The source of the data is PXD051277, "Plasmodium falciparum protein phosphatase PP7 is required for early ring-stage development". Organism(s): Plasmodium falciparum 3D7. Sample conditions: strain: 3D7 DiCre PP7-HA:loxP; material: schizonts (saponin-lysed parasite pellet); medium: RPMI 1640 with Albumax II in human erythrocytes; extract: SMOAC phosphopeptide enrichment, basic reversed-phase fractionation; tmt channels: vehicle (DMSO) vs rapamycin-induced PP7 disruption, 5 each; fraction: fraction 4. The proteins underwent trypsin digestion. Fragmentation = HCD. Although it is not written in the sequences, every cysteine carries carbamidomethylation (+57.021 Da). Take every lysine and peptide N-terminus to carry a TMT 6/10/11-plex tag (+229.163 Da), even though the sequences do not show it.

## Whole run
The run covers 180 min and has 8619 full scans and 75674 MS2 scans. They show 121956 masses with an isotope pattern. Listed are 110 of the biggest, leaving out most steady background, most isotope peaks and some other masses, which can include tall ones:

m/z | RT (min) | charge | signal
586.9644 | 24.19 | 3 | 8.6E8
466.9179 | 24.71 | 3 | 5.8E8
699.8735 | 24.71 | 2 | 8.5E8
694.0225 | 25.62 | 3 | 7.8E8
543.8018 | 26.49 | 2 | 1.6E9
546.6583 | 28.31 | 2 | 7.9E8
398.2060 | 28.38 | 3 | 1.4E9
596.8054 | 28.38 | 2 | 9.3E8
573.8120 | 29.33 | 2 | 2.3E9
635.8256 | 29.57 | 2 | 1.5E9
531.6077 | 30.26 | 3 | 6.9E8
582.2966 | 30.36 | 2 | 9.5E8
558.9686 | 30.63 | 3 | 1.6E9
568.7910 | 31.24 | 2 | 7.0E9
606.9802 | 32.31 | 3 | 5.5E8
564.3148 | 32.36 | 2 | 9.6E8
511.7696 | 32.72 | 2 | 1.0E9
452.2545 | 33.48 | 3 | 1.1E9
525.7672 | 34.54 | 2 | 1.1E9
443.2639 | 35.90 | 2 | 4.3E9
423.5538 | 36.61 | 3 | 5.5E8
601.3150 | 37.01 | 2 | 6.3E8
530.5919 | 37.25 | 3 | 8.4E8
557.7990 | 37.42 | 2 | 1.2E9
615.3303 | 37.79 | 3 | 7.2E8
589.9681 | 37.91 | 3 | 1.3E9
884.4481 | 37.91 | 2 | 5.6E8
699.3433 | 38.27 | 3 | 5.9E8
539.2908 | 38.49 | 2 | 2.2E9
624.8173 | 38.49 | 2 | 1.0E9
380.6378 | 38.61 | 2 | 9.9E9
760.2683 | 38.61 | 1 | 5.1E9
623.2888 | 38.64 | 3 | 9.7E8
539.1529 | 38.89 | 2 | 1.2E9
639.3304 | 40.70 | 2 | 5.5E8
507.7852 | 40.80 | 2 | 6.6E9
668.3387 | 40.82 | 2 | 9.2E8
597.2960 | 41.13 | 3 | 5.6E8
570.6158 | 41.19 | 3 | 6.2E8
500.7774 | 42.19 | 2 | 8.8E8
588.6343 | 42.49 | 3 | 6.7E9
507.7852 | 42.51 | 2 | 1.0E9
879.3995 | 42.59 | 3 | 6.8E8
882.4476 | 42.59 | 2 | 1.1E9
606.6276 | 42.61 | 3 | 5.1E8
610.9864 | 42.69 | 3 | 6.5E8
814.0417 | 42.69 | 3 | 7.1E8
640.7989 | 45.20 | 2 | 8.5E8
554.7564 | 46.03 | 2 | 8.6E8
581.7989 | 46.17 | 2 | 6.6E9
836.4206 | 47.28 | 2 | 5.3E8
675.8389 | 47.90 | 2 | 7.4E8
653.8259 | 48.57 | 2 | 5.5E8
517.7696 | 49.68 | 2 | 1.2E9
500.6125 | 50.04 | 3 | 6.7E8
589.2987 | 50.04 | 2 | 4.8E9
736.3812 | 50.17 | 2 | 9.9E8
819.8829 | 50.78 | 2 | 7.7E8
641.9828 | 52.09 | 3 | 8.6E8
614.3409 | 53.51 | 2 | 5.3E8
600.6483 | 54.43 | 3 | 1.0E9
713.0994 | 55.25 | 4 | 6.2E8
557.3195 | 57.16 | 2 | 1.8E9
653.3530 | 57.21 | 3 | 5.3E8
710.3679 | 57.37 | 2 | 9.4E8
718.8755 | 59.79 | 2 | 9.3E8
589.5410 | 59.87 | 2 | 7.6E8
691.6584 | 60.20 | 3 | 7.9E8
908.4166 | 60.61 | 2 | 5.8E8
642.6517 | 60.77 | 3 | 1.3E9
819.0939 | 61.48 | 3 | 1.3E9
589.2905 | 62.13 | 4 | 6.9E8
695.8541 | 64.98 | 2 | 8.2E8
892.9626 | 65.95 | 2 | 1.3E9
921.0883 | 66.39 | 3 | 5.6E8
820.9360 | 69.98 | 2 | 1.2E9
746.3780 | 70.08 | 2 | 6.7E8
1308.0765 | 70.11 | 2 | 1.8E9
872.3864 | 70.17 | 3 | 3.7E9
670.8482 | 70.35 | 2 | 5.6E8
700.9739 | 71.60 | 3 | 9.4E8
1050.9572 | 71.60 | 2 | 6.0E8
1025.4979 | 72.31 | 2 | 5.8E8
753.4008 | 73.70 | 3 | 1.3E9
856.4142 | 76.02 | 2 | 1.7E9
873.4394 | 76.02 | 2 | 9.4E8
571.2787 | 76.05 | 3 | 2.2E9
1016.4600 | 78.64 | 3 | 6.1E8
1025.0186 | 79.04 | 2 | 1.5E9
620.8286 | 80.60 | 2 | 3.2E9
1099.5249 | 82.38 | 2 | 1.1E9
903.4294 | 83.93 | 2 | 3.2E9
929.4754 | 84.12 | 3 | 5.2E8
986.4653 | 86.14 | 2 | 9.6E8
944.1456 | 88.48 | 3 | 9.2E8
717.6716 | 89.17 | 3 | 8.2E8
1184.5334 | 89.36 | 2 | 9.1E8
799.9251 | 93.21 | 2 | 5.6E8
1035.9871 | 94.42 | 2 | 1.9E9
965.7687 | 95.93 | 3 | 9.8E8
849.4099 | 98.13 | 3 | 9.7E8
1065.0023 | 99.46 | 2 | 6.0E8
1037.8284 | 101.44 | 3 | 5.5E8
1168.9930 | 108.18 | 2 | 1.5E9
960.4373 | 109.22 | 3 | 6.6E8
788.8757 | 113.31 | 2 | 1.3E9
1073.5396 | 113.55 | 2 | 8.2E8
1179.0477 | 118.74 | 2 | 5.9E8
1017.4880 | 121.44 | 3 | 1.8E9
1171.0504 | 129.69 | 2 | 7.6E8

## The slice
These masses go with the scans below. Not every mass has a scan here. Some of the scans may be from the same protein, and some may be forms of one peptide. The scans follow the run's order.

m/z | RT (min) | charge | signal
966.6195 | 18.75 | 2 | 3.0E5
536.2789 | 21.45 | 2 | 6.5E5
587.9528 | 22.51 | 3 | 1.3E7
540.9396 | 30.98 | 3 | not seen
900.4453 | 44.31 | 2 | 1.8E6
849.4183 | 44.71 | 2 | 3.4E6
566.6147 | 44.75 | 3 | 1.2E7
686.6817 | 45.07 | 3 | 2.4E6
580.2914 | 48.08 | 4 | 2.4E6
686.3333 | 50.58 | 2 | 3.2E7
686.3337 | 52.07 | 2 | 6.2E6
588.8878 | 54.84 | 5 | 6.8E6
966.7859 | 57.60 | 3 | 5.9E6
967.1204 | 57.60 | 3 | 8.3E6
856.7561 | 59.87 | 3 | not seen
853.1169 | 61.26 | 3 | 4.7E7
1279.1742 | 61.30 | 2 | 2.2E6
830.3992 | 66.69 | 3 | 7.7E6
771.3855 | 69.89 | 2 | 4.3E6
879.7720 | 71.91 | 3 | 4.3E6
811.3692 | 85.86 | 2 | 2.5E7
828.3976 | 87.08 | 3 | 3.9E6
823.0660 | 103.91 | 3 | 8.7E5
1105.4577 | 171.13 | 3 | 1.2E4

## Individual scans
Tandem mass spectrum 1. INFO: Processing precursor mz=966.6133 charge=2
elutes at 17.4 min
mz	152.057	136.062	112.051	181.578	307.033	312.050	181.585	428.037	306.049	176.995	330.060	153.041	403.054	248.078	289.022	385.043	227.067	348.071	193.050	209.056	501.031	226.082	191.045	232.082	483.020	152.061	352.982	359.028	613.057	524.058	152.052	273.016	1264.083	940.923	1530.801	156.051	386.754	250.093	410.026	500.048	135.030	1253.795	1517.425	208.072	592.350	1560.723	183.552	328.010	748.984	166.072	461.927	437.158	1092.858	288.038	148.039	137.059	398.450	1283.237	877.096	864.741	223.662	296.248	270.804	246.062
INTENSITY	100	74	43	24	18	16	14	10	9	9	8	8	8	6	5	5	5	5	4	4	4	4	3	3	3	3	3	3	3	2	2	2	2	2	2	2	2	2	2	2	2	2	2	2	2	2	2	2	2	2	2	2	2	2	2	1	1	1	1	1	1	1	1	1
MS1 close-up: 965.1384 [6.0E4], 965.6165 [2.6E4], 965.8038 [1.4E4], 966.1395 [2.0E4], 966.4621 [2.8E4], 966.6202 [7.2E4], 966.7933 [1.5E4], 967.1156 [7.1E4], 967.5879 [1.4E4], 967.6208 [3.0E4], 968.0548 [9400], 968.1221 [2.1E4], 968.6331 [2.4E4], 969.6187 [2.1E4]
Likeliest peptide: no confident match

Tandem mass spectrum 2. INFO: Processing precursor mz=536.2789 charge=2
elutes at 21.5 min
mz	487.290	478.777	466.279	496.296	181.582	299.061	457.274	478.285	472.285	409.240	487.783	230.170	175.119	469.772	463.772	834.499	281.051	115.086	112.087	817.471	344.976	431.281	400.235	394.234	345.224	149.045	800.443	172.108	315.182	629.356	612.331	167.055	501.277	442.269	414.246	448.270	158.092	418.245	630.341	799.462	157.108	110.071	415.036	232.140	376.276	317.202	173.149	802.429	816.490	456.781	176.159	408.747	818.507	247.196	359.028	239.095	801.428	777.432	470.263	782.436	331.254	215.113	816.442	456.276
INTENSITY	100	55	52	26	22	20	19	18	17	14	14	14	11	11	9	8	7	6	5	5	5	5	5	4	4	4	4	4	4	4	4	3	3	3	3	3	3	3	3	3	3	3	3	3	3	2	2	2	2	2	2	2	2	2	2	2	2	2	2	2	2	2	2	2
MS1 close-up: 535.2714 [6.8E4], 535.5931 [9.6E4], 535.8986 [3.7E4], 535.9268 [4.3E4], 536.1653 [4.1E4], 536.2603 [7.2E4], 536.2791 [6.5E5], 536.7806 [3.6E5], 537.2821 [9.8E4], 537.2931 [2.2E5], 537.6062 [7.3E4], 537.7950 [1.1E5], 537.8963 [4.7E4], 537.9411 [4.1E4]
Likeliest peptide: SRSS[Phospho]LGR
P(correct): 75%
Not ruled out: SRS[Phospho]SLGR (confidence 10%)
Source protein: Uncharacterized protein (PF3D7_0724100, Q8IBL1)
Marked peaks for the first candidate:
m/z 175.12: y1
m/z 232.14: y2
m/z 345.22: y3
m/z 317.20: b1
m/z 157.11: y1-H2O
m/z 158.09: y1-NH3
m/z 215.11: y2-NH3
m/z 414.25: y4-H3PO4
m/z 501.28: y5-H3PO4
m/z 456.28: b2-NH3
m/z 629.36: b4-H3PO4
m/z 315.18: b4-H3PO4²⁺
m/z 799.46: b6-H3PO4
m/z 400.24: b6-H3PO4²⁺
m/z 487.29: parent-H3PO4²⁺
m/z 112.09: imm(R-NH3)
m/z 230.17: whole tag

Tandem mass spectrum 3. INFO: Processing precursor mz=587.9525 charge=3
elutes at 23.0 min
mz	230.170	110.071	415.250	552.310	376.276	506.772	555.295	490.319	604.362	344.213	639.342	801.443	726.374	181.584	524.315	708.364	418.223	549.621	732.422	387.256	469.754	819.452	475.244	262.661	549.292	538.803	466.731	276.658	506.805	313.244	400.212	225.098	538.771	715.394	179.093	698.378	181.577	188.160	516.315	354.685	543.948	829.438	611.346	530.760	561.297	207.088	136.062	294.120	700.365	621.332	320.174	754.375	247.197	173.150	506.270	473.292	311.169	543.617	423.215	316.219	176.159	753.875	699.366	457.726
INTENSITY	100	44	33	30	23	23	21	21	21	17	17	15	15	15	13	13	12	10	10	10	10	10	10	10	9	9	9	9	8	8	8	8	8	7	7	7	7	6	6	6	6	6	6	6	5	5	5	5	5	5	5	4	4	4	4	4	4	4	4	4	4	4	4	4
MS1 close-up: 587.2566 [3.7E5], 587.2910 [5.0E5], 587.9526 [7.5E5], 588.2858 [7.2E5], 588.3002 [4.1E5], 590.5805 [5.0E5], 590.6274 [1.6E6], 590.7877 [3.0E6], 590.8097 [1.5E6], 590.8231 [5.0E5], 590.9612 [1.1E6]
Likeliest peptide: NAHSSHS[Phospho]QNNK
P(correct): 60%
Not ruled out: NAHSS[Phospho]HSQNNK (confidence 35%)
Source protein: Uncharacterized protein (PF3D7_0724100, Q8IBL1)
Marked peaks for the first candidate:
m/z 376.28: y1
m/z 490.32: y2
m/z 604.36: y3
m/z 732.42: y4
m/z 344.21: b1
m/z 415.25: b2
m/z 552.31: b3
m/z 276.66: b3²⁺
m/z 639.34: b4
m/z 320.17: b4²⁺
m/z 726.37: b5
m/z 473.29: y2-NH3
m/z 715.39: y4-NH3
m/z 801.44: y5-H3PO4
m/z 469.75: y6-H3PO4²⁺
m/z 621.33: b4-H2O
m/z 311.17: b4-H2O²⁺
m/z 708.36: b5-H2O
m/z 354.69: b5-H2O²⁺
m/z 423.22: b6-H2O²⁺
m/z 466.73: b7-H3PO4²⁺
m/z 530.76: b8-H3PO4²⁺
m/z 316.22: a1
m/z 387.26: a2
m/z 524.32: a3
m/z 611.35: a4
m/z 698.38: a5
m/z 555.30: parent-H3PO4³⁺
m/z 207.09: HS-H2O internal
m/z 225.10: HS internal
m/z 110.07: imm(H)
m/z 230.17: whole tag

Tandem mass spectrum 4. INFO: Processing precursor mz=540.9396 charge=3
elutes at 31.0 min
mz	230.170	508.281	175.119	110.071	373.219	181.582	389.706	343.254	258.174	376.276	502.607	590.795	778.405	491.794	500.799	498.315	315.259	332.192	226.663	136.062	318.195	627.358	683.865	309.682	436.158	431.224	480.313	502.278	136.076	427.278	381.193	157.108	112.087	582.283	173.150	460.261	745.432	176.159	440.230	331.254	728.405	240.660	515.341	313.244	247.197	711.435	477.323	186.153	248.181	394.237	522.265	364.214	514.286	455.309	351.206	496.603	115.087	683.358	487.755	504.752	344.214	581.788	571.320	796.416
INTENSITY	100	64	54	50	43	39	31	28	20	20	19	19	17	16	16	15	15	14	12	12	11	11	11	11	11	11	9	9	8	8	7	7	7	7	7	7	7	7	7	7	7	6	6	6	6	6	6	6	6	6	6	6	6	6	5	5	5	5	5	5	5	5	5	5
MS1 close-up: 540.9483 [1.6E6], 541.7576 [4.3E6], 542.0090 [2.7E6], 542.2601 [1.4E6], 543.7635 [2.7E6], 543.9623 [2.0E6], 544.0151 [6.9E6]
Likeliest peptide: LHS[Phospho]NDTEALRR
P(correct): 99%
Source protein: Uncharacterized protein (PF3D7_0724100, Q8IBL1)
Marked peaks:
m/z 175.12: y1
m/z 515.34: y4
m/z 258.17: y4²⁺
m/z 745.43: y6
m/z 373.22: y6²⁺
m/z 487.76: y8²⁺
m/z 343.25: b1
m/z 480.31: b2
m/z 240.66: b2²⁺
m/z 157.11: y1-H2O
m/z 427.28: y3-NH3
m/z 498.32: y4-NH3
m/z 627.36: y5-NH3
m/z 728.41: y6-NH3
m/z 364.21: y6-H2O²⁺
m/z 522.27: y9-H3PO4²⁺
m/z 590.80: y10-H3PO4²⁺
m/z 332.19: b4-H3PO4²⁺
m/z 778.41: b5-H3PO4
m/z 389.71: b5-H3PO4²⁺
m/z 440.23: b6-H3PO4²⁺
m/z 504.75: b7-H3PO4²⁺
m/z 315.26: a1
m/z 508.28: parent-H3PO4³⁺
m/z 110.07: imm(H)
m/z 112.09: imm(R-NH3)
m/z 230.17: whole tag

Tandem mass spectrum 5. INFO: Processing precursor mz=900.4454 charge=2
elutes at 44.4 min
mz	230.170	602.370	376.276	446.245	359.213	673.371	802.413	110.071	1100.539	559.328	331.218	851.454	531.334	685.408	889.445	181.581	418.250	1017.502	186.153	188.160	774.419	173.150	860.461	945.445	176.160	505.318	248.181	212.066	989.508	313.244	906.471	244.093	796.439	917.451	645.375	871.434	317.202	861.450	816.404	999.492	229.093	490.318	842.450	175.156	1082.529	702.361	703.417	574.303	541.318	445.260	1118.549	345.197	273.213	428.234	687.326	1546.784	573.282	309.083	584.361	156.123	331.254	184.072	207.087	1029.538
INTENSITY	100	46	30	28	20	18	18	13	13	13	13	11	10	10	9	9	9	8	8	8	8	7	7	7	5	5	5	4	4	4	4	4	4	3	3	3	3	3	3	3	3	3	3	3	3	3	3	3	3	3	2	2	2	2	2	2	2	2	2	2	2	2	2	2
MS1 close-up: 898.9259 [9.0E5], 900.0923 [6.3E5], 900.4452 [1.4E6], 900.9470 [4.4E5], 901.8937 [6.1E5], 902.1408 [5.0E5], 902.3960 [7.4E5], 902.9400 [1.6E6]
Likeliest peptide: ESINESQT[Phospho]PEK
P(correct): 99%
Source protein: Uncharacterized protein (PF3D7_0724100, Q8IBL1)
Marked peaks:
m/z 376.28: y1
m/z 505.32: y2
m/z 602.37: y3
m/z 359.21: b1
m/z 446.25: b2
m/z 559.33: b3
m/z 673.37: b4
m/z 802.41: b5
m/z 889.45: b6
m/z 1017.50: b7
m/z 584.36: y3-H2O
m/z 685.41: y4-H3PO4
m/z 1029.54: y7-H3PO4
m/z 428.23: b2-H2O
m/z 541.32: b3-H2O
m/z 871.43: b6-H2O
m/z 999.49: b7-H2O
m/z 1100.54: b8-H3PO4
m/z 331.22: a1
m/z 418.25: a2
m/z 531.33: a3
m/z 645.38: a4
m/z 774.42: a5
m/z 861.45: a6
m/z 989.51: a7
m/z 851.45: parent-H3PO4²⁺
m/z 244.09: NE internal
m/z 230.17: whole tag

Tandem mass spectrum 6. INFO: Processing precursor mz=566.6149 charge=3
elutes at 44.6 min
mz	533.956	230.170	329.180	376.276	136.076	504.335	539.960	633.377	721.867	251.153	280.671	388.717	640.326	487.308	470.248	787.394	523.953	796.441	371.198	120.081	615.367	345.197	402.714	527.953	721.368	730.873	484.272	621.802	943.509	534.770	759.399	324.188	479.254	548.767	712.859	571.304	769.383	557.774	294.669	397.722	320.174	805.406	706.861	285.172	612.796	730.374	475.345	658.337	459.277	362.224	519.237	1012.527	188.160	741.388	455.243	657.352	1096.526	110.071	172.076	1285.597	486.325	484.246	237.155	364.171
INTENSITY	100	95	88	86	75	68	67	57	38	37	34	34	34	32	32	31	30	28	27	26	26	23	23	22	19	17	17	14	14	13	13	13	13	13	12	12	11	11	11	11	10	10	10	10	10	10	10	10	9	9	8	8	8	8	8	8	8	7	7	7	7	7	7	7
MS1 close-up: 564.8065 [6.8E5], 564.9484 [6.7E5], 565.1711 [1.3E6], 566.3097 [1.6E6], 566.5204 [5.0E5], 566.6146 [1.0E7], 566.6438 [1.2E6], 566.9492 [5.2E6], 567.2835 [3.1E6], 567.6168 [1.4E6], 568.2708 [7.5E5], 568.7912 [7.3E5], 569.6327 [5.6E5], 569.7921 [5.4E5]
Likeliest peptide: DRSS[Phospho]FYEQK
P(correct): 99%
Source protein: Uncharacterized protein (PF3D7_1345800, A0A5K1K976)
Marked peaks:
m/z 376.28: y1
m/z 504.34: y2
m/z 633.38: y3
m/z 796.44: y4
m/z 943.51: y5
m/z 345.20: b1
m/z 251.15: b2²⁺
m/z 294.67: b3²⁺
m/z 486.33: y2-H2O
m/z 487.31: y2-NH3
m/z 615.37: y3-H2O
m/z 1012.53: y6-H3PO4
m/z 484.27: b2-NH3
m/z 571.30: b3-NH3
m/z 657.35: b4-H3PO4
m/z 329.18: b4-H3PO4²⁺
m/z 402.71: b5-H3PO4²⁺
m/z 484.25: b6-H3PO4²⁺
m/z 1096.53: b7-H3PO4
m/z 548.77: b7-H3PO4²⁺
m/z 612.80: b8-H3PO4²⁺
m/z 533.96: parent-H3PO4³⁺
m/z 120.08: imm(F)
m/z 136.08: imm(Y)
m/z 230.17: whole tag

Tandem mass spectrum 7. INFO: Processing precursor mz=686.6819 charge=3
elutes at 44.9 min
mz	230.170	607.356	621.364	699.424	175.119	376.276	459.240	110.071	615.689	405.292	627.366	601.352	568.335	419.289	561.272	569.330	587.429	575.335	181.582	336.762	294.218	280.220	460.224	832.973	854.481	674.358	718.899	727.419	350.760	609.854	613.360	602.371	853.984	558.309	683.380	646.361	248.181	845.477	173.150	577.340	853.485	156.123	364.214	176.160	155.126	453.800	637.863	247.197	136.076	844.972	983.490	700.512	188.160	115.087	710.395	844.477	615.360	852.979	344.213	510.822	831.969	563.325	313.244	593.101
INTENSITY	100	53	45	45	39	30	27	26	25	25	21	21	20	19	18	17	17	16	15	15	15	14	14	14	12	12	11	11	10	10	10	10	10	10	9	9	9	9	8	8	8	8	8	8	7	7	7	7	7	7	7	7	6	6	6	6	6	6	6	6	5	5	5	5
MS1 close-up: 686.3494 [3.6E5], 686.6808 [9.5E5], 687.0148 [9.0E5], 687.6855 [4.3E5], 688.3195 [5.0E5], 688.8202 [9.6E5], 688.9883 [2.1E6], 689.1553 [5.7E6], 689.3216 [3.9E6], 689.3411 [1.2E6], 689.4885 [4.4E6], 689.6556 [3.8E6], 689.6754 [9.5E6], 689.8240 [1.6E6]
Likeliest peptide: KLHS[Phospho]NDT[Phospho]EALRR
P(correct): 99%
Source protein: Uncharacterized protein (PF3D7_0724100, Q8IBL1)
Marked peaks:
m/z 175.12: y1
m/z 587.43: b1
m/z 294.22: b1²⁺
m/z 700.51: b2
m/z 350.76: b2²⁺
m/z 419.29: b3²⁺
m/z 727.42: y6-H3PO4
m/z 364.21: y6-H3PO4²⁺
m/z 453.80: b4-H3PO4²⁺
m/z 510.82: b5-H3PO4²⁺
m/z 568.34: b6-H3PO4²⁺
m/z 110.07: imm(H)
m/z 230.17: whole tag

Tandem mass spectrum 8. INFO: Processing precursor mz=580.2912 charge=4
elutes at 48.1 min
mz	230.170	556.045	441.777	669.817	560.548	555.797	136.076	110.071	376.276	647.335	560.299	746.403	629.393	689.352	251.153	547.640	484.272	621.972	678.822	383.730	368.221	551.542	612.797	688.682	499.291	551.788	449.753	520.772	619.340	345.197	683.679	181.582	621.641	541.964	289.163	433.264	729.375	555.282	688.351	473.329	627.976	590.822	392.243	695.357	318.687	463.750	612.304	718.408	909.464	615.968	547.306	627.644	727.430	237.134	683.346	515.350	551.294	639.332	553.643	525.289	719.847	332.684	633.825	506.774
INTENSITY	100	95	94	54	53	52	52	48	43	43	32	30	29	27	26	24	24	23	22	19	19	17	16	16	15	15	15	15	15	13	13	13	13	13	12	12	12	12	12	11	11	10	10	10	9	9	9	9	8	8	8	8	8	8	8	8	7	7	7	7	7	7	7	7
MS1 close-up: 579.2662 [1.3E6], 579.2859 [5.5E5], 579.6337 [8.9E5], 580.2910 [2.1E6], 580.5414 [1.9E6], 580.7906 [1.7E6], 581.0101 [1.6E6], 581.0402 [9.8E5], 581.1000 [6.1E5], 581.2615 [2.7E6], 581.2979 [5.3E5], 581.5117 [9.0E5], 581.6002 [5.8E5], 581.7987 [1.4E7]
Likeliest peptide: DRYVYNS[Phospho]NDVHNRK
P(correct): 99%
Source protein: Uncharacterized protein (PF3D7_0724100, Q8IBL1)
Marked peaks:
m/z 376.28: y1
m/z 392.24: y4²⁺
m/z 441.78: y5²⁺
m/z 499.29: y6²⁺
m/z 345.20: b1
m/z 251.15: b2²⁺
m/z 332.68: b3²⁺
m/z 463.75: b5²⁺
m/z 520.77: b6²⁺
m/z 515.35: y2-NH3
m/z 629.39: y3-NH3
m/z 383.73: y4-NH3²⁺
m/z 433.26: y5-NH3²⁺
m/z 547.31: y7-H2O²⁺
m/z 590.82: y8-H3PO4²⁺
m/z 729.38: y10-H3PO4²⁺
m/z 484.27: b2-NH3
m/z 647.34: b3-NH3
m/z 746.40: b4-NH3
m/z 909.46: b5-NH3
m/z 555.28: b7-H3PO4²⁺
m/z 612.30: b8-H3PO4²⁺
m/z 669.82: b9-H3PO4²⁺
m/z 555.80: parent-H3PO4⁴⁺
m/z 237.13: VH internal
m/z 110.07: imm(H)
m/z 136.08: imm(Y)
m/z 230.17: whole tag
m/z 556.05: parent-H3PO4⁴⁺ M+1

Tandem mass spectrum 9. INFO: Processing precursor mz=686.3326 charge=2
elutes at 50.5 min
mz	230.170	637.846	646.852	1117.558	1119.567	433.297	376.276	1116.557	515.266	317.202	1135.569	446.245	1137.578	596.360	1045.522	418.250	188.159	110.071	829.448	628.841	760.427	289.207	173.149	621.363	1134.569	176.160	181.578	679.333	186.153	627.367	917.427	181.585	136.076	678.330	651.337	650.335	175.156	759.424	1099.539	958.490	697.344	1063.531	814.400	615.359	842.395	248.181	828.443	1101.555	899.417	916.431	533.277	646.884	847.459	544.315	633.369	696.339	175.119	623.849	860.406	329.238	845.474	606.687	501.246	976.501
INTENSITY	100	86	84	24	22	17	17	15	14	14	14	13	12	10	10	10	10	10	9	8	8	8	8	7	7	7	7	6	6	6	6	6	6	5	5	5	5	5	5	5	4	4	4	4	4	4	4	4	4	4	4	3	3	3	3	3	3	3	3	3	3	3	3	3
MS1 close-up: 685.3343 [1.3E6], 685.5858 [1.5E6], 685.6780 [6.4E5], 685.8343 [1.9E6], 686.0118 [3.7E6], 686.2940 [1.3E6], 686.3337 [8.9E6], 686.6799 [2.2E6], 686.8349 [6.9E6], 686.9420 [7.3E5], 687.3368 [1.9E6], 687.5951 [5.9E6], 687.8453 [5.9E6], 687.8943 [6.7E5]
Likeliest peptide: SES[Phospho]YYGK
P(correct): 99%
Source protein: Uncharacterized protein (PF3D7_0724100, Q8IBL1)
Marked peaks:
m/z 376.28: y1
m/z 433.30: y2
m/z 596.36: y3
m/z 759.42: y4
m/z 317.20: b1
m/z 446.25: b2
m/z 828.44: y5-H3PO4
m/z 515.27: b3-H3PO4
m/z 678.33: b4-H3PO4
m/z 289.21: a1
m/z 418.25: a2
m/z 136.08: imm(Y)
m/z 230.17: whole tag

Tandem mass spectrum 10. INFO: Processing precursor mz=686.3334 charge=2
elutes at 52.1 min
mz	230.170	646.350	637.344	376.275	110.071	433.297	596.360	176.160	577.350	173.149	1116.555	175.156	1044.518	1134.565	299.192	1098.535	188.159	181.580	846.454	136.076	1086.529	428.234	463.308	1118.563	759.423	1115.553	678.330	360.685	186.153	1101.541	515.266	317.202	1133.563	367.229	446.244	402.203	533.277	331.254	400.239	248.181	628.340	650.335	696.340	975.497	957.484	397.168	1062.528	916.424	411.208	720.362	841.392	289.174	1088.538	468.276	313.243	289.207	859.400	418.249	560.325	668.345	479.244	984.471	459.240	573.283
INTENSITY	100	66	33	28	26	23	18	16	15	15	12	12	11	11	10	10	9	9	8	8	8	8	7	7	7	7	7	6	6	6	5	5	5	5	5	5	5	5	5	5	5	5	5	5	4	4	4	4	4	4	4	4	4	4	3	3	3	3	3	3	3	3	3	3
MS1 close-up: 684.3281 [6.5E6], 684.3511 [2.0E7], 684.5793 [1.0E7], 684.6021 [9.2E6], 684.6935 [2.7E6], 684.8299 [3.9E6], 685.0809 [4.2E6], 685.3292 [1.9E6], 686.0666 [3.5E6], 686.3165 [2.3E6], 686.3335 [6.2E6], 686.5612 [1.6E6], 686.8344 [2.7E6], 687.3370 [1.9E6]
The same precursor as scan 9, but 2 min later. A modification may sit on another residue here, which would move the fragments between the two sites. The peaks in common include scan 9's y1, y2, y3 and y4.
Likeliest peptide: S[Phospho]ESYYGK
P(correct): 85%
Not ruled out: SES[Phospho]YYGK (confidence 15%)
Source protein: Uncharacterized protein (PF3D7_0724100, Q8IBL1)
Marked peaks for the first candidate:
m/z 376.28: y1
m/z 433.30: y2
m/z 596.36: y3
m/z 759.42: y4
m/z 846.45: y5
m/z 975.50: y6
m/z 397.17: b1
m/z 957.48: y6-H2O
m/z 479.24: y6-H2O²⁺
m/z 428.23: b2-H3PO4
m/z 515.27: b3-H3PO4
m/z 678.33: b4-H3PO4
m/z 841.39: b5-H3PO4
m/z 637.34: parent-H3PO4²⁺
m/z 136.08: imm(Y)
m/z 230.17: whole tag

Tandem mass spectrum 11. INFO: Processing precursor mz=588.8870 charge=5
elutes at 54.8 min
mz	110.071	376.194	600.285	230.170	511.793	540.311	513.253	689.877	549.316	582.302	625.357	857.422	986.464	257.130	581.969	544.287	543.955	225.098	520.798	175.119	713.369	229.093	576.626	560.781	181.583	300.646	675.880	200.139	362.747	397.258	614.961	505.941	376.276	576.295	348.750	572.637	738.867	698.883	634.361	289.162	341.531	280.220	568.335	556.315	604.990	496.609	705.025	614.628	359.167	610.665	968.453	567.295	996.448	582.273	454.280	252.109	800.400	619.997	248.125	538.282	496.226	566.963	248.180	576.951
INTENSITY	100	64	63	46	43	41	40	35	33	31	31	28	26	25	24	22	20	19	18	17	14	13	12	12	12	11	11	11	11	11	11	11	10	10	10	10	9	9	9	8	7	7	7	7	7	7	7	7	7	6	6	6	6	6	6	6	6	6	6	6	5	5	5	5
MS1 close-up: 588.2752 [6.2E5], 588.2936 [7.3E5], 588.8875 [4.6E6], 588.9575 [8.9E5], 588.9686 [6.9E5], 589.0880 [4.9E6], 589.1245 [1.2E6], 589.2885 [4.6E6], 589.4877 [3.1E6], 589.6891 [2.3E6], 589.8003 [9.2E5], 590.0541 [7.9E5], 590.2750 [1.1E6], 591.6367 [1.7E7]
Likeliest peptide: KHS[Phospho]NDINEHNNIEGSLSHSNR
P(correct): 99%
Source protein: Uncharacterized protein (PF3D7_0724100, Q8IBL1)
Marked peaks:
m/z 175.12: y1
m/z 289.16: y2
m/z 376.19: y3
m/z 513.25: y4
m/z 257.13: y4²⁺
m/z 600.29: y5
m/z 300.65: y5²⁺
m/z 713.37: y6
m/z 800.40: y7
m/z 857.42: y8
m/z 986.46: y9
m/z 968.45: y17²⁺
m/z 362.75: b2²⁺
m/z 560.78: b5²⁺
m/z 738.87: b8²⁺
m/z 614.63: b11³⁺
m/z 359.17: y3-NH3
m/z 496.23: y4-NH3
m/z 248.13: y4-H2O²⁺
m/z 582.27: y5-H2O
m/z 397.26: b3-H3PO4²⁺
m/z 454.28: b4-H3PO4²⁺
m/z 511.79: b5-H3PO4²⁺
m/z 568.34: b6-H3PO4²⁺
m/z 625.36: b7-H3PO4²⁺
m/z 689.88: b8-H3PO4²⁺
m/z 225.10: SH internal
m/z 229.09: NN internal
m/z 252.11: HN internal
m/z 110.07: imm(H)
m/z 230.17: whole tag
m/z 614.96: b11³⁺ M+1

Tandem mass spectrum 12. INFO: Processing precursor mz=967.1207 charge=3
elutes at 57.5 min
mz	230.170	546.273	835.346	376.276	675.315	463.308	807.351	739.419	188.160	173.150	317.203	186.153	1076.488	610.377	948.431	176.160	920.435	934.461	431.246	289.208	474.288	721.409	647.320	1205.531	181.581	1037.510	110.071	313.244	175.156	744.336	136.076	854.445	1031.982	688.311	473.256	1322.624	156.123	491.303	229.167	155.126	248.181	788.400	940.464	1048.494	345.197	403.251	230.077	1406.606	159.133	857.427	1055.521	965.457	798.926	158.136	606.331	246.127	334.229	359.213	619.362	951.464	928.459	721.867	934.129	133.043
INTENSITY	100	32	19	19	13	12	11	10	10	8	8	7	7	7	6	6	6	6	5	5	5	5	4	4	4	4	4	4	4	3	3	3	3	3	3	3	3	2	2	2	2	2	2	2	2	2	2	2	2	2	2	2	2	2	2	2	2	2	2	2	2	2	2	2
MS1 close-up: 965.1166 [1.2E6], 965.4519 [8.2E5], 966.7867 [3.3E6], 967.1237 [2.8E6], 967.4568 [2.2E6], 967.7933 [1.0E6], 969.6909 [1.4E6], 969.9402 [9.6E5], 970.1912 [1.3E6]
Likeliest peptide: SNDECIQESNKS[Phospho]NDEFSK at M+1
P(correct): 60%
Not ruled out: SNDECIQES[Phospho]NKSNDEFSK at M+1 (confidence 35%)
Source protein: Uncharacterized protein (PF3D7_1003400, Q8IK03)
Marked peaks for the first candidate:
m/z 376.28: y1
m/z 463.31: y2
m/z 610.38: y3
m/z 739.42: y4
m/z 854.45: y5
m/z 317.20: b1
m/z 431.25: b2
m/z 546.27: b3
m/z 675.32: b4
m/z 835.35: b5
m/z 948.43: b6
m/z 1076.49: b7
m/z 1205.53: b8
m/z 1406.61: b10
m/z 721.41: y4-H2O
m/z 951.46: y6-NH3
m/z 1037.51: y7-H3PO4
m/z 289.21: a1
m/z 403.25: a2
m/z 647.32: a4
m/z 807.35: a5
m/z 920.44: a6
m/z 1048.49: a7
m/z 934.13: parent-H3PO4³⁺
m/z 230.08: ND internal
m/z 133.04: imm(C(cam))
m/z 230.17: whole tag
m/z 934.46: parent-H3PO4³⁺ M+1

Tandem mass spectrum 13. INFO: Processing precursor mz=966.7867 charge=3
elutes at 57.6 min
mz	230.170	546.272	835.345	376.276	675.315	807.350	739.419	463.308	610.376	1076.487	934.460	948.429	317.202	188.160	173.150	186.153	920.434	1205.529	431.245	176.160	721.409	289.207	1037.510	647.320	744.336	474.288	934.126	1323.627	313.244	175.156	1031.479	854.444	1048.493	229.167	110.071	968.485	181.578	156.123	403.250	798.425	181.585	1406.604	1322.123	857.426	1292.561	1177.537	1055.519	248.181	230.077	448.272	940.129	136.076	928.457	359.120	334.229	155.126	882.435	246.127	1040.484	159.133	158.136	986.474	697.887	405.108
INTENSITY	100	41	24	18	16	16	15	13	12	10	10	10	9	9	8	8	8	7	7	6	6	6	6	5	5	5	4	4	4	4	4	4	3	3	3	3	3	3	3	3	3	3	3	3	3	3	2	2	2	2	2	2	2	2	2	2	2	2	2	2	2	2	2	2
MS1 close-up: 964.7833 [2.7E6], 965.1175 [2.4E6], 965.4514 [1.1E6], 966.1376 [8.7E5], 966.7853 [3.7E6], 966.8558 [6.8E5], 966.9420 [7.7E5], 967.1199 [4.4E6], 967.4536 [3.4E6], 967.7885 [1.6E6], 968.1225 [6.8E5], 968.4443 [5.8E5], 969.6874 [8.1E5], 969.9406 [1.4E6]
Likeliest peptide: SNDECIQESNKS[Phospho]NDEFSK
P(correct): 99%
Source protein: Uncharacterized protein (PF3D7_1003400, Q8IK03)
Marked peaks:
m/z 376.28: y1
m/z 463.31: y2
m/z 610.38: y3
m/z 739.42: y4
m/z 854.44: y5
m/z 968.49: y6
m/z 317.20: b1
m/z 431.25: b2
m/z 546.27: b3
m/z 675.32: b4
m/z 835.35: b5
m/z 948.43: b6
m/z 1076.49: b7
m/z 1205.53: b8
m/z 1292.56: b9
m/z 1406.60: b10
m/z 882.44: b11²⁺
m/z 721.41: y4-H2O
m/z 1037.51: y7-H3PO4
m/z 697.89: y8-H3PO4²⁺
m/z 798.43: y10-H3PO4²⁺
m/z 1031.48: b14-H3PO4²⁺
m/z 289.21: a1
m/z 403.25: a2
m/z 647.32: a4
m/z 807.35: a5
m/z 920.43: a6
m/z 1048.49: a7
m/z 1177.54: a8
m/z 934.13: parent-H3PO4³⁺
m/z 230.08: ND internal
m/z 359.12: NDE internal
m/z 405.11: DEC internal
m/z 230.17: whole tag
m/z 934.46: parent-H3PO4³⁺ M+1

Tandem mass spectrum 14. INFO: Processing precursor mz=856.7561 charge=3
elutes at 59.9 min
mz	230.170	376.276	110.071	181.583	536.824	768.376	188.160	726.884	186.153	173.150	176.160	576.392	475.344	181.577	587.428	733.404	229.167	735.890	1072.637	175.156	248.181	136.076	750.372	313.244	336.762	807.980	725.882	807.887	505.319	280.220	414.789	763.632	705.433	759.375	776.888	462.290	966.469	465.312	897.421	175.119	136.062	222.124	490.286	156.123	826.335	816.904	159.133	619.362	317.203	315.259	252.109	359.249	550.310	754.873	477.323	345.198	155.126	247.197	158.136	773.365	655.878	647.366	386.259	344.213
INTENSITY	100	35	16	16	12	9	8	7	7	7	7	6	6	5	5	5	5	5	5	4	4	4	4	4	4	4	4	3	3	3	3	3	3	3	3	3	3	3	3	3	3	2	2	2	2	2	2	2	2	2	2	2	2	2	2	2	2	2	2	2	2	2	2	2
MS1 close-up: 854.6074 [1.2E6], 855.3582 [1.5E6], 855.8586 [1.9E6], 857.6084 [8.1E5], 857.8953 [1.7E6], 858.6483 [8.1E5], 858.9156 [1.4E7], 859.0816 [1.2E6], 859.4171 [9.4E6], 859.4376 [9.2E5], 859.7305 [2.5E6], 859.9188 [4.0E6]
Likeliest peptide: KIQEDSS[Phospho]T[Phospho]QNNETVK
P(correct): 40%
Not ruled out: KIQEDS[Phospho]S[Phospho]TQNNETVK (confidence 35%); KIQEDS[Phospho]ST[Phospho]QNNETVK (confidence 25%)
Source protein: Uncharacterized protein (PF3D7_0724100, Q8IBL1)
Marked peaks for the first candidate:
m/z 376.28: y1
m/z 475.34: y2
m/z 576.39: y3
m/z 705.43: y4
m/z 587.43: b1
m/z 414.79: b3²⁺
m/z 1072.64: b5
m/z 536.82: b5²⁺
m/z 359.25: y1-NH3
m/z 344.21: y4-H2O²⁺
m/z 230.17: whole tag

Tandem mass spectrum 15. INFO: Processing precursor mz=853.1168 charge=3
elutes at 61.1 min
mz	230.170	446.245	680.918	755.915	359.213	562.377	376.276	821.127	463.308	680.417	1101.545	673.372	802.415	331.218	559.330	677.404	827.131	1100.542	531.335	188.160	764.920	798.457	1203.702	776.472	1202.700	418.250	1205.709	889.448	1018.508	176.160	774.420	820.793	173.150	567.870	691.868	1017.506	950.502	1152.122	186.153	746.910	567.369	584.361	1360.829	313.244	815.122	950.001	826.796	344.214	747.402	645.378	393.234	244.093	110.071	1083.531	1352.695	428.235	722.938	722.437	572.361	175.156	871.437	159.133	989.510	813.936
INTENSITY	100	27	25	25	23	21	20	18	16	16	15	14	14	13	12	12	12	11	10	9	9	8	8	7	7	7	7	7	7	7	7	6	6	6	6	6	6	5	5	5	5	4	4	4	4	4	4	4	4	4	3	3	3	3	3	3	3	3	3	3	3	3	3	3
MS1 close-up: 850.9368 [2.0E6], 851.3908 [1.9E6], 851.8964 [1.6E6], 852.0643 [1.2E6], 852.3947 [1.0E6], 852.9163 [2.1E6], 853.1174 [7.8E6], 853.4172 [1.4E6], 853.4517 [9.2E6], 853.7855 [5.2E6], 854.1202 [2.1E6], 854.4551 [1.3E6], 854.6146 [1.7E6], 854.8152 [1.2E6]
Against scan 5, the neutral mass is about 757.45 Da heavier. Recurring here: that scan's b1, b2, b3, b4, b5, b6, b7 and y1.
Likeliest peptide: ESINESQT[Phospho]PEKVDVSK
P(correct): 99%
Source protein: Uncharacterized protein (PF3D7_0724100, Q8IBL1)
Marked peaks:
m/z 376.28: y1
m/z 463.31: y2
m/z 562.38: y3
m/z 677.40: y4
m/z 776.47: y5
m/z 567.37: y6²⁺
m/z 680.42: y8²⁺
m/z 359.21: b1
m/z 446.25: b2
m/z 559.33: b3
m/z 673.37: b4
m/z 802.42: b5
m/z 889.45: b6
m/z 1017.51: b7
m/z 428.24: b2-H2O
m/z 871.44: b6-H2O
m/z 1100.54: b8-H3PO4
m/z 331.22: a1
m/z 418.25: a2
m/z 531.34: a3
m/z 645.38: a4
m/z 774.42: a5
m/z 989.51: a7
m/z 572.36: KVD internal
m/z 584.36: PEK internal
m/z 798.46: PEKVD internal
m/z 230.17: whole tag
m/z 567.87: y6²⁺ M+1
m/z 680.92: y8²⁺ M+1
m/z 1018.51: b7 M+1
m/z 1101.55: b8-H3PO4 M+1

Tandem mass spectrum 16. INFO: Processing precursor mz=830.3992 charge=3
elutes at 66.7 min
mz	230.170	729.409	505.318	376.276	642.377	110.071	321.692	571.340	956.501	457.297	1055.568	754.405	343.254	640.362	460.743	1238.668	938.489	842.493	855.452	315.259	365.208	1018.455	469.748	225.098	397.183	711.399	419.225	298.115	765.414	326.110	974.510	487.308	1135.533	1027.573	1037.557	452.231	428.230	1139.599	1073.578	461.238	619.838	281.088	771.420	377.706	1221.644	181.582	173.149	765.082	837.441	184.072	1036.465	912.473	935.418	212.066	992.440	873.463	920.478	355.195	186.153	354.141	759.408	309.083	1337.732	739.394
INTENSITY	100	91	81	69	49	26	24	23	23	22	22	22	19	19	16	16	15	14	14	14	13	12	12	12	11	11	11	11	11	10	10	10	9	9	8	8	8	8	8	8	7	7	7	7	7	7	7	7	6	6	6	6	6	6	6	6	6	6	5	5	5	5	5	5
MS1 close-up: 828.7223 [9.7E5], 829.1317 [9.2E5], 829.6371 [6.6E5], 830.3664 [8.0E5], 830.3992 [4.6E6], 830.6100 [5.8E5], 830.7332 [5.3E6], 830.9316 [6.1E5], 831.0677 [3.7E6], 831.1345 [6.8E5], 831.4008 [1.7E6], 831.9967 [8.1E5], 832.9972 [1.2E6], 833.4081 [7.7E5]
Likeliest peptide: INNS[Phospho]NTTVVS[Phospho]NNISHEK
P(correct): 98%
Source protein: Uncharacterized protein (PF3D7_0724100, Q8IBL1)
Marked peaks:
m/z 376.28: y1
m/z 505.32: y2
m/z 642.38: y3
m/z 321.69: y3²⁺
m/z 729.41: y4
m/z 365.21: y4²⁺
m/z 842.49: y5
m/z 343.25: b1
m/z 457.30: b2
m/z 571.34: b3
m/z 487.31: y2-H2O
m/z 711.40: y4-H2O
m/z 1139.60: y8-H3PO4
m/z 1238.67: y9-H3PO4
m/z 619.84: y9-H3PO4²⁺
m/z 1337.73: y10-H3PO4
m/z 640.36: b4-H3PO4
m/z 754.41: b5-H3PO4
m/z 855.45: b6-H3PO4
m/z 935.42: b6-H2O
m/z 956.50: b7-H3PO4
m/z 1036.47: b7-H2O
m/z 1055.57: b8-H3PO4
m/z 1135.53: b8-H2O
m/z 315.26: a1
m/z 225.10: SH internal
m/z 354.14: SHE internal
m/z 110.07: imm(H)
m/z 230.17: whole tag

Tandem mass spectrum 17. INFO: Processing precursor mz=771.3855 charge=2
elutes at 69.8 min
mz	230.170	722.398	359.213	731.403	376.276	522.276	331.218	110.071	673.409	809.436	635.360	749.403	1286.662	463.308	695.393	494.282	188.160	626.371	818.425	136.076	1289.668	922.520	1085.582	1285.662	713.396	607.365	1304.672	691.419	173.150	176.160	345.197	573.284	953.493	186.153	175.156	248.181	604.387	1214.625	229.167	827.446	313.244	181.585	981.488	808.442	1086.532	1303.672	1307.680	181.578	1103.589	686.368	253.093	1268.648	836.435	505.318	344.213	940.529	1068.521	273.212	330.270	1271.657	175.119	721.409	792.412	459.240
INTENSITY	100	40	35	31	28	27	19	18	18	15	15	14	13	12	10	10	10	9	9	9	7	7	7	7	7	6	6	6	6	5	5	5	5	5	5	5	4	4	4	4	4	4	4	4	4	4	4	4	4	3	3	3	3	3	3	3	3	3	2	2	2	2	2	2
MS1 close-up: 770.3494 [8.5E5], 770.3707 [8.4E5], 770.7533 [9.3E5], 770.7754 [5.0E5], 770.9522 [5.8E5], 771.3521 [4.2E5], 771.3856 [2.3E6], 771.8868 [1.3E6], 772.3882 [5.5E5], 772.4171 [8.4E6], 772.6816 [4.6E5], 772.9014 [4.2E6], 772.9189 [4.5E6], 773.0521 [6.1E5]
Likeliest peptide: EYLNS[Phospho]YSK
P(correct): 99%
Source protein: Uncharacterized protein (PF3D7_0724100, Q8IBL1)
Marked peaks:
m/z 376.28: y1
m/z 463.31: y2
m/z 626.37: y3
m/z 359.21: b1
m/z 522.28: b2
m/z 635.36: b3
m/z 749.40: b4
m/z 695.39: y4-H3PO4
m/z 809.44: y5-H3PO4
m/z 922.52: y6-H3PO4
m/z 1085.58: y7-H3PO4
m/z 818.43: b5-H3PO4
m/z 981.49: b6-H3PO4
m/z 1068.52: b7-H3PO4
m/z 331.22: a1
m/z 494.28: a2
m/z 607.37: a3
m/z 721.41: a4
m/z 722.40: parent-H3PO4²⁺
m/z 136.08: imm(Y)
m/z 230.17: whole tag

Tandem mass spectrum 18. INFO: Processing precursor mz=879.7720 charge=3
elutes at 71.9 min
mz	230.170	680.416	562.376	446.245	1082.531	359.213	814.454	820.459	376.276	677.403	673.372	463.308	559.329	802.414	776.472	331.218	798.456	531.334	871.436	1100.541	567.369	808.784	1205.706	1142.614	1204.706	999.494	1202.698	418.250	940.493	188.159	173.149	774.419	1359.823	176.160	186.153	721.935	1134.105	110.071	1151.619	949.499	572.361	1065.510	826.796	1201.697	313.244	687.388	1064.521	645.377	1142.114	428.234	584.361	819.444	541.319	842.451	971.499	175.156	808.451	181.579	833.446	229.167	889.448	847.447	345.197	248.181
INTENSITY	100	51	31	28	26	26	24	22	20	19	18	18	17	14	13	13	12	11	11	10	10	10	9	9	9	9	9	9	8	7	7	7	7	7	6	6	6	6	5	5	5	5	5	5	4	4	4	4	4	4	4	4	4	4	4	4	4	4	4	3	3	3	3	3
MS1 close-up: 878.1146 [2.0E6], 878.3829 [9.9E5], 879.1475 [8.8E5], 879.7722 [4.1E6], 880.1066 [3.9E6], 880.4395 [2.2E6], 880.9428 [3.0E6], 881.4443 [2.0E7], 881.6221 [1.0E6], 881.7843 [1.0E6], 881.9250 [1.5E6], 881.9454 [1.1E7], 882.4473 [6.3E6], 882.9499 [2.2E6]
Compared with scan 15, this peptide measures about 79.97 Da heavier. Shared peaks include that scan's b5, y1, y2, y3, y4, y5, y6²⁺ and y8²⁺.
Likeliest peptide: ESINES[Phospho]QT[Phospho]PEKVDVSK
P(correct): 99%
Source protein: Uncharacterized protein (PF3D7_0724100, Q8IBL1)
Marked peaks:
m/z 376.28: y1
m/z 463.31: y2
m/z 562.38: y3
m/z 677.40: y4
m/z 776.47: y5
m/z 567.37: y6²⁺
m/z 1359.82: y8
m/z 680.42: y8²⁺
m/z 359.21: b1
m/z 446.25: b2
m/z 559.33: b3
m/z 673.37: b4
m/z 802.41: b5
m/z 721.94: y9-H3PO4²⁺
m/z 428.23: b2-H2O
m/z 541.32: b3-H2O
m/z 871.44: b6-H3PO4
m/z 999.49: b7-H3PO4
m/z 1082.53: b15-H3PO4²⁺
m/z 331.22: a1
m/z 418.25: a2
m/z 531.33: a3
m/z 645.38: a4
m/z 774.42: a5
m/z 572.36: KVD internal
m/z 584.36: PEK internal
m/z 798.46: PEKVD internal
m/z 230.17: whole tag

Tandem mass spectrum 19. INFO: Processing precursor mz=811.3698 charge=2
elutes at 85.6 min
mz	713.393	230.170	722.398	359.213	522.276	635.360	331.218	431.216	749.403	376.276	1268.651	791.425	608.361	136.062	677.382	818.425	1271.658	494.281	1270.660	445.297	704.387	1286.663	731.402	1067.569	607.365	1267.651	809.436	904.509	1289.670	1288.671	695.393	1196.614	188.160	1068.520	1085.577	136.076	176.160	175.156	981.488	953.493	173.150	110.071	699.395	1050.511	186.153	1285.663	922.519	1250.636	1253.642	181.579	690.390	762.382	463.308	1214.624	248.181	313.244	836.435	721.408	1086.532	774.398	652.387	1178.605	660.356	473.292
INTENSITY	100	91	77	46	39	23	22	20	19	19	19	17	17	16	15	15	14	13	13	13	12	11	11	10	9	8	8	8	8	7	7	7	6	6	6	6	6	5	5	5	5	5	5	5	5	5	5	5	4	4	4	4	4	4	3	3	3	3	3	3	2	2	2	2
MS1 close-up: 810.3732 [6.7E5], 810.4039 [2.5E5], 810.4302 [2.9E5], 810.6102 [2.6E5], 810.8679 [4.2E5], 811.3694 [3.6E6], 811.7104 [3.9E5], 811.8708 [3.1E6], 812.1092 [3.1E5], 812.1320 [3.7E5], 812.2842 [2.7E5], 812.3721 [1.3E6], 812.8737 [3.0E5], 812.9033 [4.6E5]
Against scan 17, the neutral mass is about 79.97 Da heavier. The peaks in common include that scan's b1, b2, b3, b4 and y1.
Likeliest peptide: EYLNS[Phospho]YS[Phospho]K
P(correct): 98%
Source protein: Uncharacterized protein (PF3D7_0724100, Q8IBL1)
Marked peaks:
m/z 376.28: y1
m/z 359.21: b1
m/z 522.28: b2
m/z 635.36: b3
m/z 749.40: b4
m/z 445.30: y2-H3PO4
m/z 608.36: y3-H3PO4
m/z 818.43: b5-H3PO4
m/z 981.49: b6-H3PO4
m/z 331.22: a1
m/z 494.28: a2
m/z 607.37: a3
m/z 721.41: a4
m/z 762.38: parent-H3PO4²⁺
m/z 136.08: imm(Y)
m/z 230.17: whole tag

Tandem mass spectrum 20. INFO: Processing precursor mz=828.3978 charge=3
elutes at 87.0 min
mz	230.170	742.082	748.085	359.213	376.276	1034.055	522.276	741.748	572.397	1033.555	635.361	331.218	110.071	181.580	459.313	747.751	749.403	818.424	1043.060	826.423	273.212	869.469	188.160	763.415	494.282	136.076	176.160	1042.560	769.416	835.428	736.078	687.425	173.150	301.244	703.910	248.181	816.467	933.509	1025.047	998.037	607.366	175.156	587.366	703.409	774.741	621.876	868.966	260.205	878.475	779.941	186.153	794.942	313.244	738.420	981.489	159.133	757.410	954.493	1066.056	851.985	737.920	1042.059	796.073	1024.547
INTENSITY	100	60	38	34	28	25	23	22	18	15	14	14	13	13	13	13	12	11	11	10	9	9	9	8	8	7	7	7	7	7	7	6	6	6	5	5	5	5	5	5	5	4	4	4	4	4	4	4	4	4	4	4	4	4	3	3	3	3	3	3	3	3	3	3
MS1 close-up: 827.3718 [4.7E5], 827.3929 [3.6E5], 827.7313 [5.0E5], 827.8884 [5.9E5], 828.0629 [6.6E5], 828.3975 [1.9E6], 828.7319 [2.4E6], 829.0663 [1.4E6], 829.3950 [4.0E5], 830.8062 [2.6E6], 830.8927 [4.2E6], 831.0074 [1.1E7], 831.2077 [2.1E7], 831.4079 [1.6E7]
Relative to scan 19, the neutral mass is about 861.45 Da heavier. Recurring here: that scan's b1, b2, b3, b4 and y1.
Likeliest peptide: EYLNS[Phospho]YS[Phospho]KEDIM[Oxidation]K
P(correct): 85%
Not ruled out: EYLNS[Phospho]Y[Phospho]SKEDIM[Oxidation]K (confidence 10%); EYLNSY[Phospho]S[Phospho]KEDIM[Oxidation]K (confidence 5%)
Source protein: Uncharacterized protein (PF3D7_0724100, Q8IBL1)
Marked peaks for the first candidate:
m/z 376.28: y1
m/z 359.21: b1
m/z 522.28: b2
m/z 635.36: b3
m/z 749.40: b4
m/z 459.31: y2-CH4SO
m/z 572.40: y3-CH4SO
m/z 687.43: y4-CH4SO
m/z 816.47: y5-CH4SO
m/z 818.42: b5-H3PO4
m/z 981.49: b6-H3PO4
m/z 331.22: a1
m/z 494.28: a2
m/z 607.37: a3
m/z 136.08: imm(Y)
m/z 230.17: whole tag

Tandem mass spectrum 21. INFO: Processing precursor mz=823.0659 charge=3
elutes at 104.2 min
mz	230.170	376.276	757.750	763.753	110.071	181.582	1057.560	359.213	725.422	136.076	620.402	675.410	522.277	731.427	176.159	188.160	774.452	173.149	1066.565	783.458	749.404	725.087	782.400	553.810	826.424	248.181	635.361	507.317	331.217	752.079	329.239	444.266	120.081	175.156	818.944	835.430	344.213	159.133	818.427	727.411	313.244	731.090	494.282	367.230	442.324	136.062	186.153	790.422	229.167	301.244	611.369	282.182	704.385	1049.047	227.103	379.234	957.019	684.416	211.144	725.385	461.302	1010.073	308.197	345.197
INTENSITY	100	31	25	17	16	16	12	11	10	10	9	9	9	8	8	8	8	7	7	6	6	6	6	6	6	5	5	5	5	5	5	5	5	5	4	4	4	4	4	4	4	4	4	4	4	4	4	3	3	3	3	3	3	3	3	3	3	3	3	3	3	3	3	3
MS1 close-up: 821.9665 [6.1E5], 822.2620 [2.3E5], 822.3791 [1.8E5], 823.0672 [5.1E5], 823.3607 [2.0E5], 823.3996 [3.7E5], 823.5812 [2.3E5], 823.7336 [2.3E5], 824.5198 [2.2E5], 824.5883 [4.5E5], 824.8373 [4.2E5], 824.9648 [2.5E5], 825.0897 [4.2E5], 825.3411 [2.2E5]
Relative to scan 20, this peptide measures about 16.00 Da lighter. Shared peaks include that scan's b1, b2, b3, b4 and y1.
Likeliest peptide: EYLNS[Phospho]YS[Phospho]KEDIMK
P(correct): 90%
Not ruled out: EYLNS[Phospho]Y[Phospho]SKEDIMK (confidence 5%)
Source protein: Uncharacterized protein (PF3D7_0724100, Q8IBL1)
Marked peaks for the first candidate:
m/z 376.28: y1
m/z 507.32: y2
m/z 620.40: y3
m/z 611.37: y6²⁺
m/z 359.21: b1
m/z 522.28: b2
m/z 635.36: b3
m/z 749.40: b4
m/z 727.41: y8-H3PO4²⁺
m/z 818.43: b5-H3PO4
m/z 331.22: a1
m/z 494.28: a2
m/z 136.08: imm(Y)
m/z 230.17: whole tag

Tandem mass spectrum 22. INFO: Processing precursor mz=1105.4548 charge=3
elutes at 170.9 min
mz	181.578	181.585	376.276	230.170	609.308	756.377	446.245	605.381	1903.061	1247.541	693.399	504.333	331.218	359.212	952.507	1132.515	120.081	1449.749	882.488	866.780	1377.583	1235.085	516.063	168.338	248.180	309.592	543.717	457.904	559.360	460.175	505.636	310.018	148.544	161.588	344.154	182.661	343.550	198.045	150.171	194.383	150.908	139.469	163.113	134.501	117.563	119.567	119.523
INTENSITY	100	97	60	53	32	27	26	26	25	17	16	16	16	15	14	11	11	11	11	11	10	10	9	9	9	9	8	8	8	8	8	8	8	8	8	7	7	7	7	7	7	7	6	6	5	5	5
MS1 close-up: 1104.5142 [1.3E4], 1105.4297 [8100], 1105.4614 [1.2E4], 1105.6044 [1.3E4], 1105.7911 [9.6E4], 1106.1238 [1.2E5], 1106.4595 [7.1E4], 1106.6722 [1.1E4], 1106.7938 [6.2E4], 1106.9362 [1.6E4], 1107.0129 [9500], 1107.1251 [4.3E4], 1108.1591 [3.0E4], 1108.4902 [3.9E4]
Likeliest peptide: unknown

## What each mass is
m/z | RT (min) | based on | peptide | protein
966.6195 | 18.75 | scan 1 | unknown | -
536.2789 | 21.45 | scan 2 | SRSS[Phospho]LGR (site uncertain) | Uncharacterized protein (Q8IBL1)
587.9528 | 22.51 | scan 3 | NAHSSHS[Phospho]QNNK (site uncertain) | Uncharacterized protein (Q8IBL1)
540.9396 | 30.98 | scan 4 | LHS[Phospho]NDTEALRR | Uncharacterized protein (Q8IBL1)
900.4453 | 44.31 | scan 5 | ESINESQT[Phospho]PEK | Uncharacterized protein (Q8IBL1)
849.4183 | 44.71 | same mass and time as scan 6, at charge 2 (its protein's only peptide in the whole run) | DRSS[Phospho]FYEQK | Uncharacterized protein (A0A5K1K976) (rests on one peptide)
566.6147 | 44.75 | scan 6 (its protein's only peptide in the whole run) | DRSS[Phospho]FYEQK | Uncharacterized protein (A0A5K1K976) (rests on one peptide)
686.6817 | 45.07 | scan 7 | KLHS[Phospho]NDT[Phospho]EALRR | Uncharacterized protein (Q8IBL1)
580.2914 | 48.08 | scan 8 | DRYVYNS[Phospho]NDVHNRK | Uncharacterized protein (Q8IBL1)
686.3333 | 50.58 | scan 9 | SES[Phospho]YYGK | Uncharacterized protein (Q8IBL1)
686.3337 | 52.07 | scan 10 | S[Phospho]ESYYGK (site uncertain) | Uncharacterized protein (Q8IBL1)
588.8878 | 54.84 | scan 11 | KHS[Phospho]NDINEHNNIEGSLSHSNR | Uncharacterized protein (Q8IBL1)
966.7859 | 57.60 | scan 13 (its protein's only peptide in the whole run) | SNDECIQESNKS[Phospho]NDEFSK | Uncharacterized protein (Q8IK03) (rests on one peptide)
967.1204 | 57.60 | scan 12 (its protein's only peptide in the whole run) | SNDECIQESNKS[Phospho]NDEFSK at M+1 (site uncertain) | Uncharacterized protein (Q8IK03) (rests on one peptide)
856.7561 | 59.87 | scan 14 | KIQEDSS[Phospho]T[Phospho]QNNETVK (site uncertain) | Uncharacterized protein (Q8IBL1)
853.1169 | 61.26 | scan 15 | ESINESQT[Phospho]PEKVDVSK | Uncharacterized protein (Q8IBL1)
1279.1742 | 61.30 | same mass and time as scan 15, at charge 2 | ESINESQT[Phospho]PEKVDVSK | Uncharacterized protein (Q8IBL1)
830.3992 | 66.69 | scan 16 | INNS[Phospho]NTTVVS[Phospho]NNISHEK | Uncharacterized protein (Q8IBL1)
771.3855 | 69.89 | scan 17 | EYLNS[Phospho]YSK | Uncharacterized protein (Q8IBL1)
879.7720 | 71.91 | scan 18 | ESINES[Phospho]QT[Phospho]PEKVDVSK | Uncharacterized protein (Q8IBL1)
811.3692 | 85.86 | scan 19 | EYLNS[Phospho]YS[Phospho]K | Uncharacterized protein (Q8IBL1)
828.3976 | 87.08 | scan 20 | EYLNS[Phospho]YS[Phospho]KEDIM[Oxidation]K (site uncertain) | Uncharacterized protein (Q8IBL1)
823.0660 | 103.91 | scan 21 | EYLNS[Phospho]YS[Phospho]KEDIMK (site uncertain) | Uncharacterized protein (Q8IBL1)
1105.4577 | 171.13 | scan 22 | unknown | -

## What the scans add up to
- Scans 2, 3, 4, 5, 7, 8, 9, 10, 11, 14, 15, 16, 17, 18, 19, 20 and 21: 13 peptides of Uncharacterized protein (PF3D7_0724100, Q8IBL1). These scans cover residues 115-121, 227-257, 372-388, 435-445, 448-459, 476-495, 501-521 and 958-971 of its 1003 residues.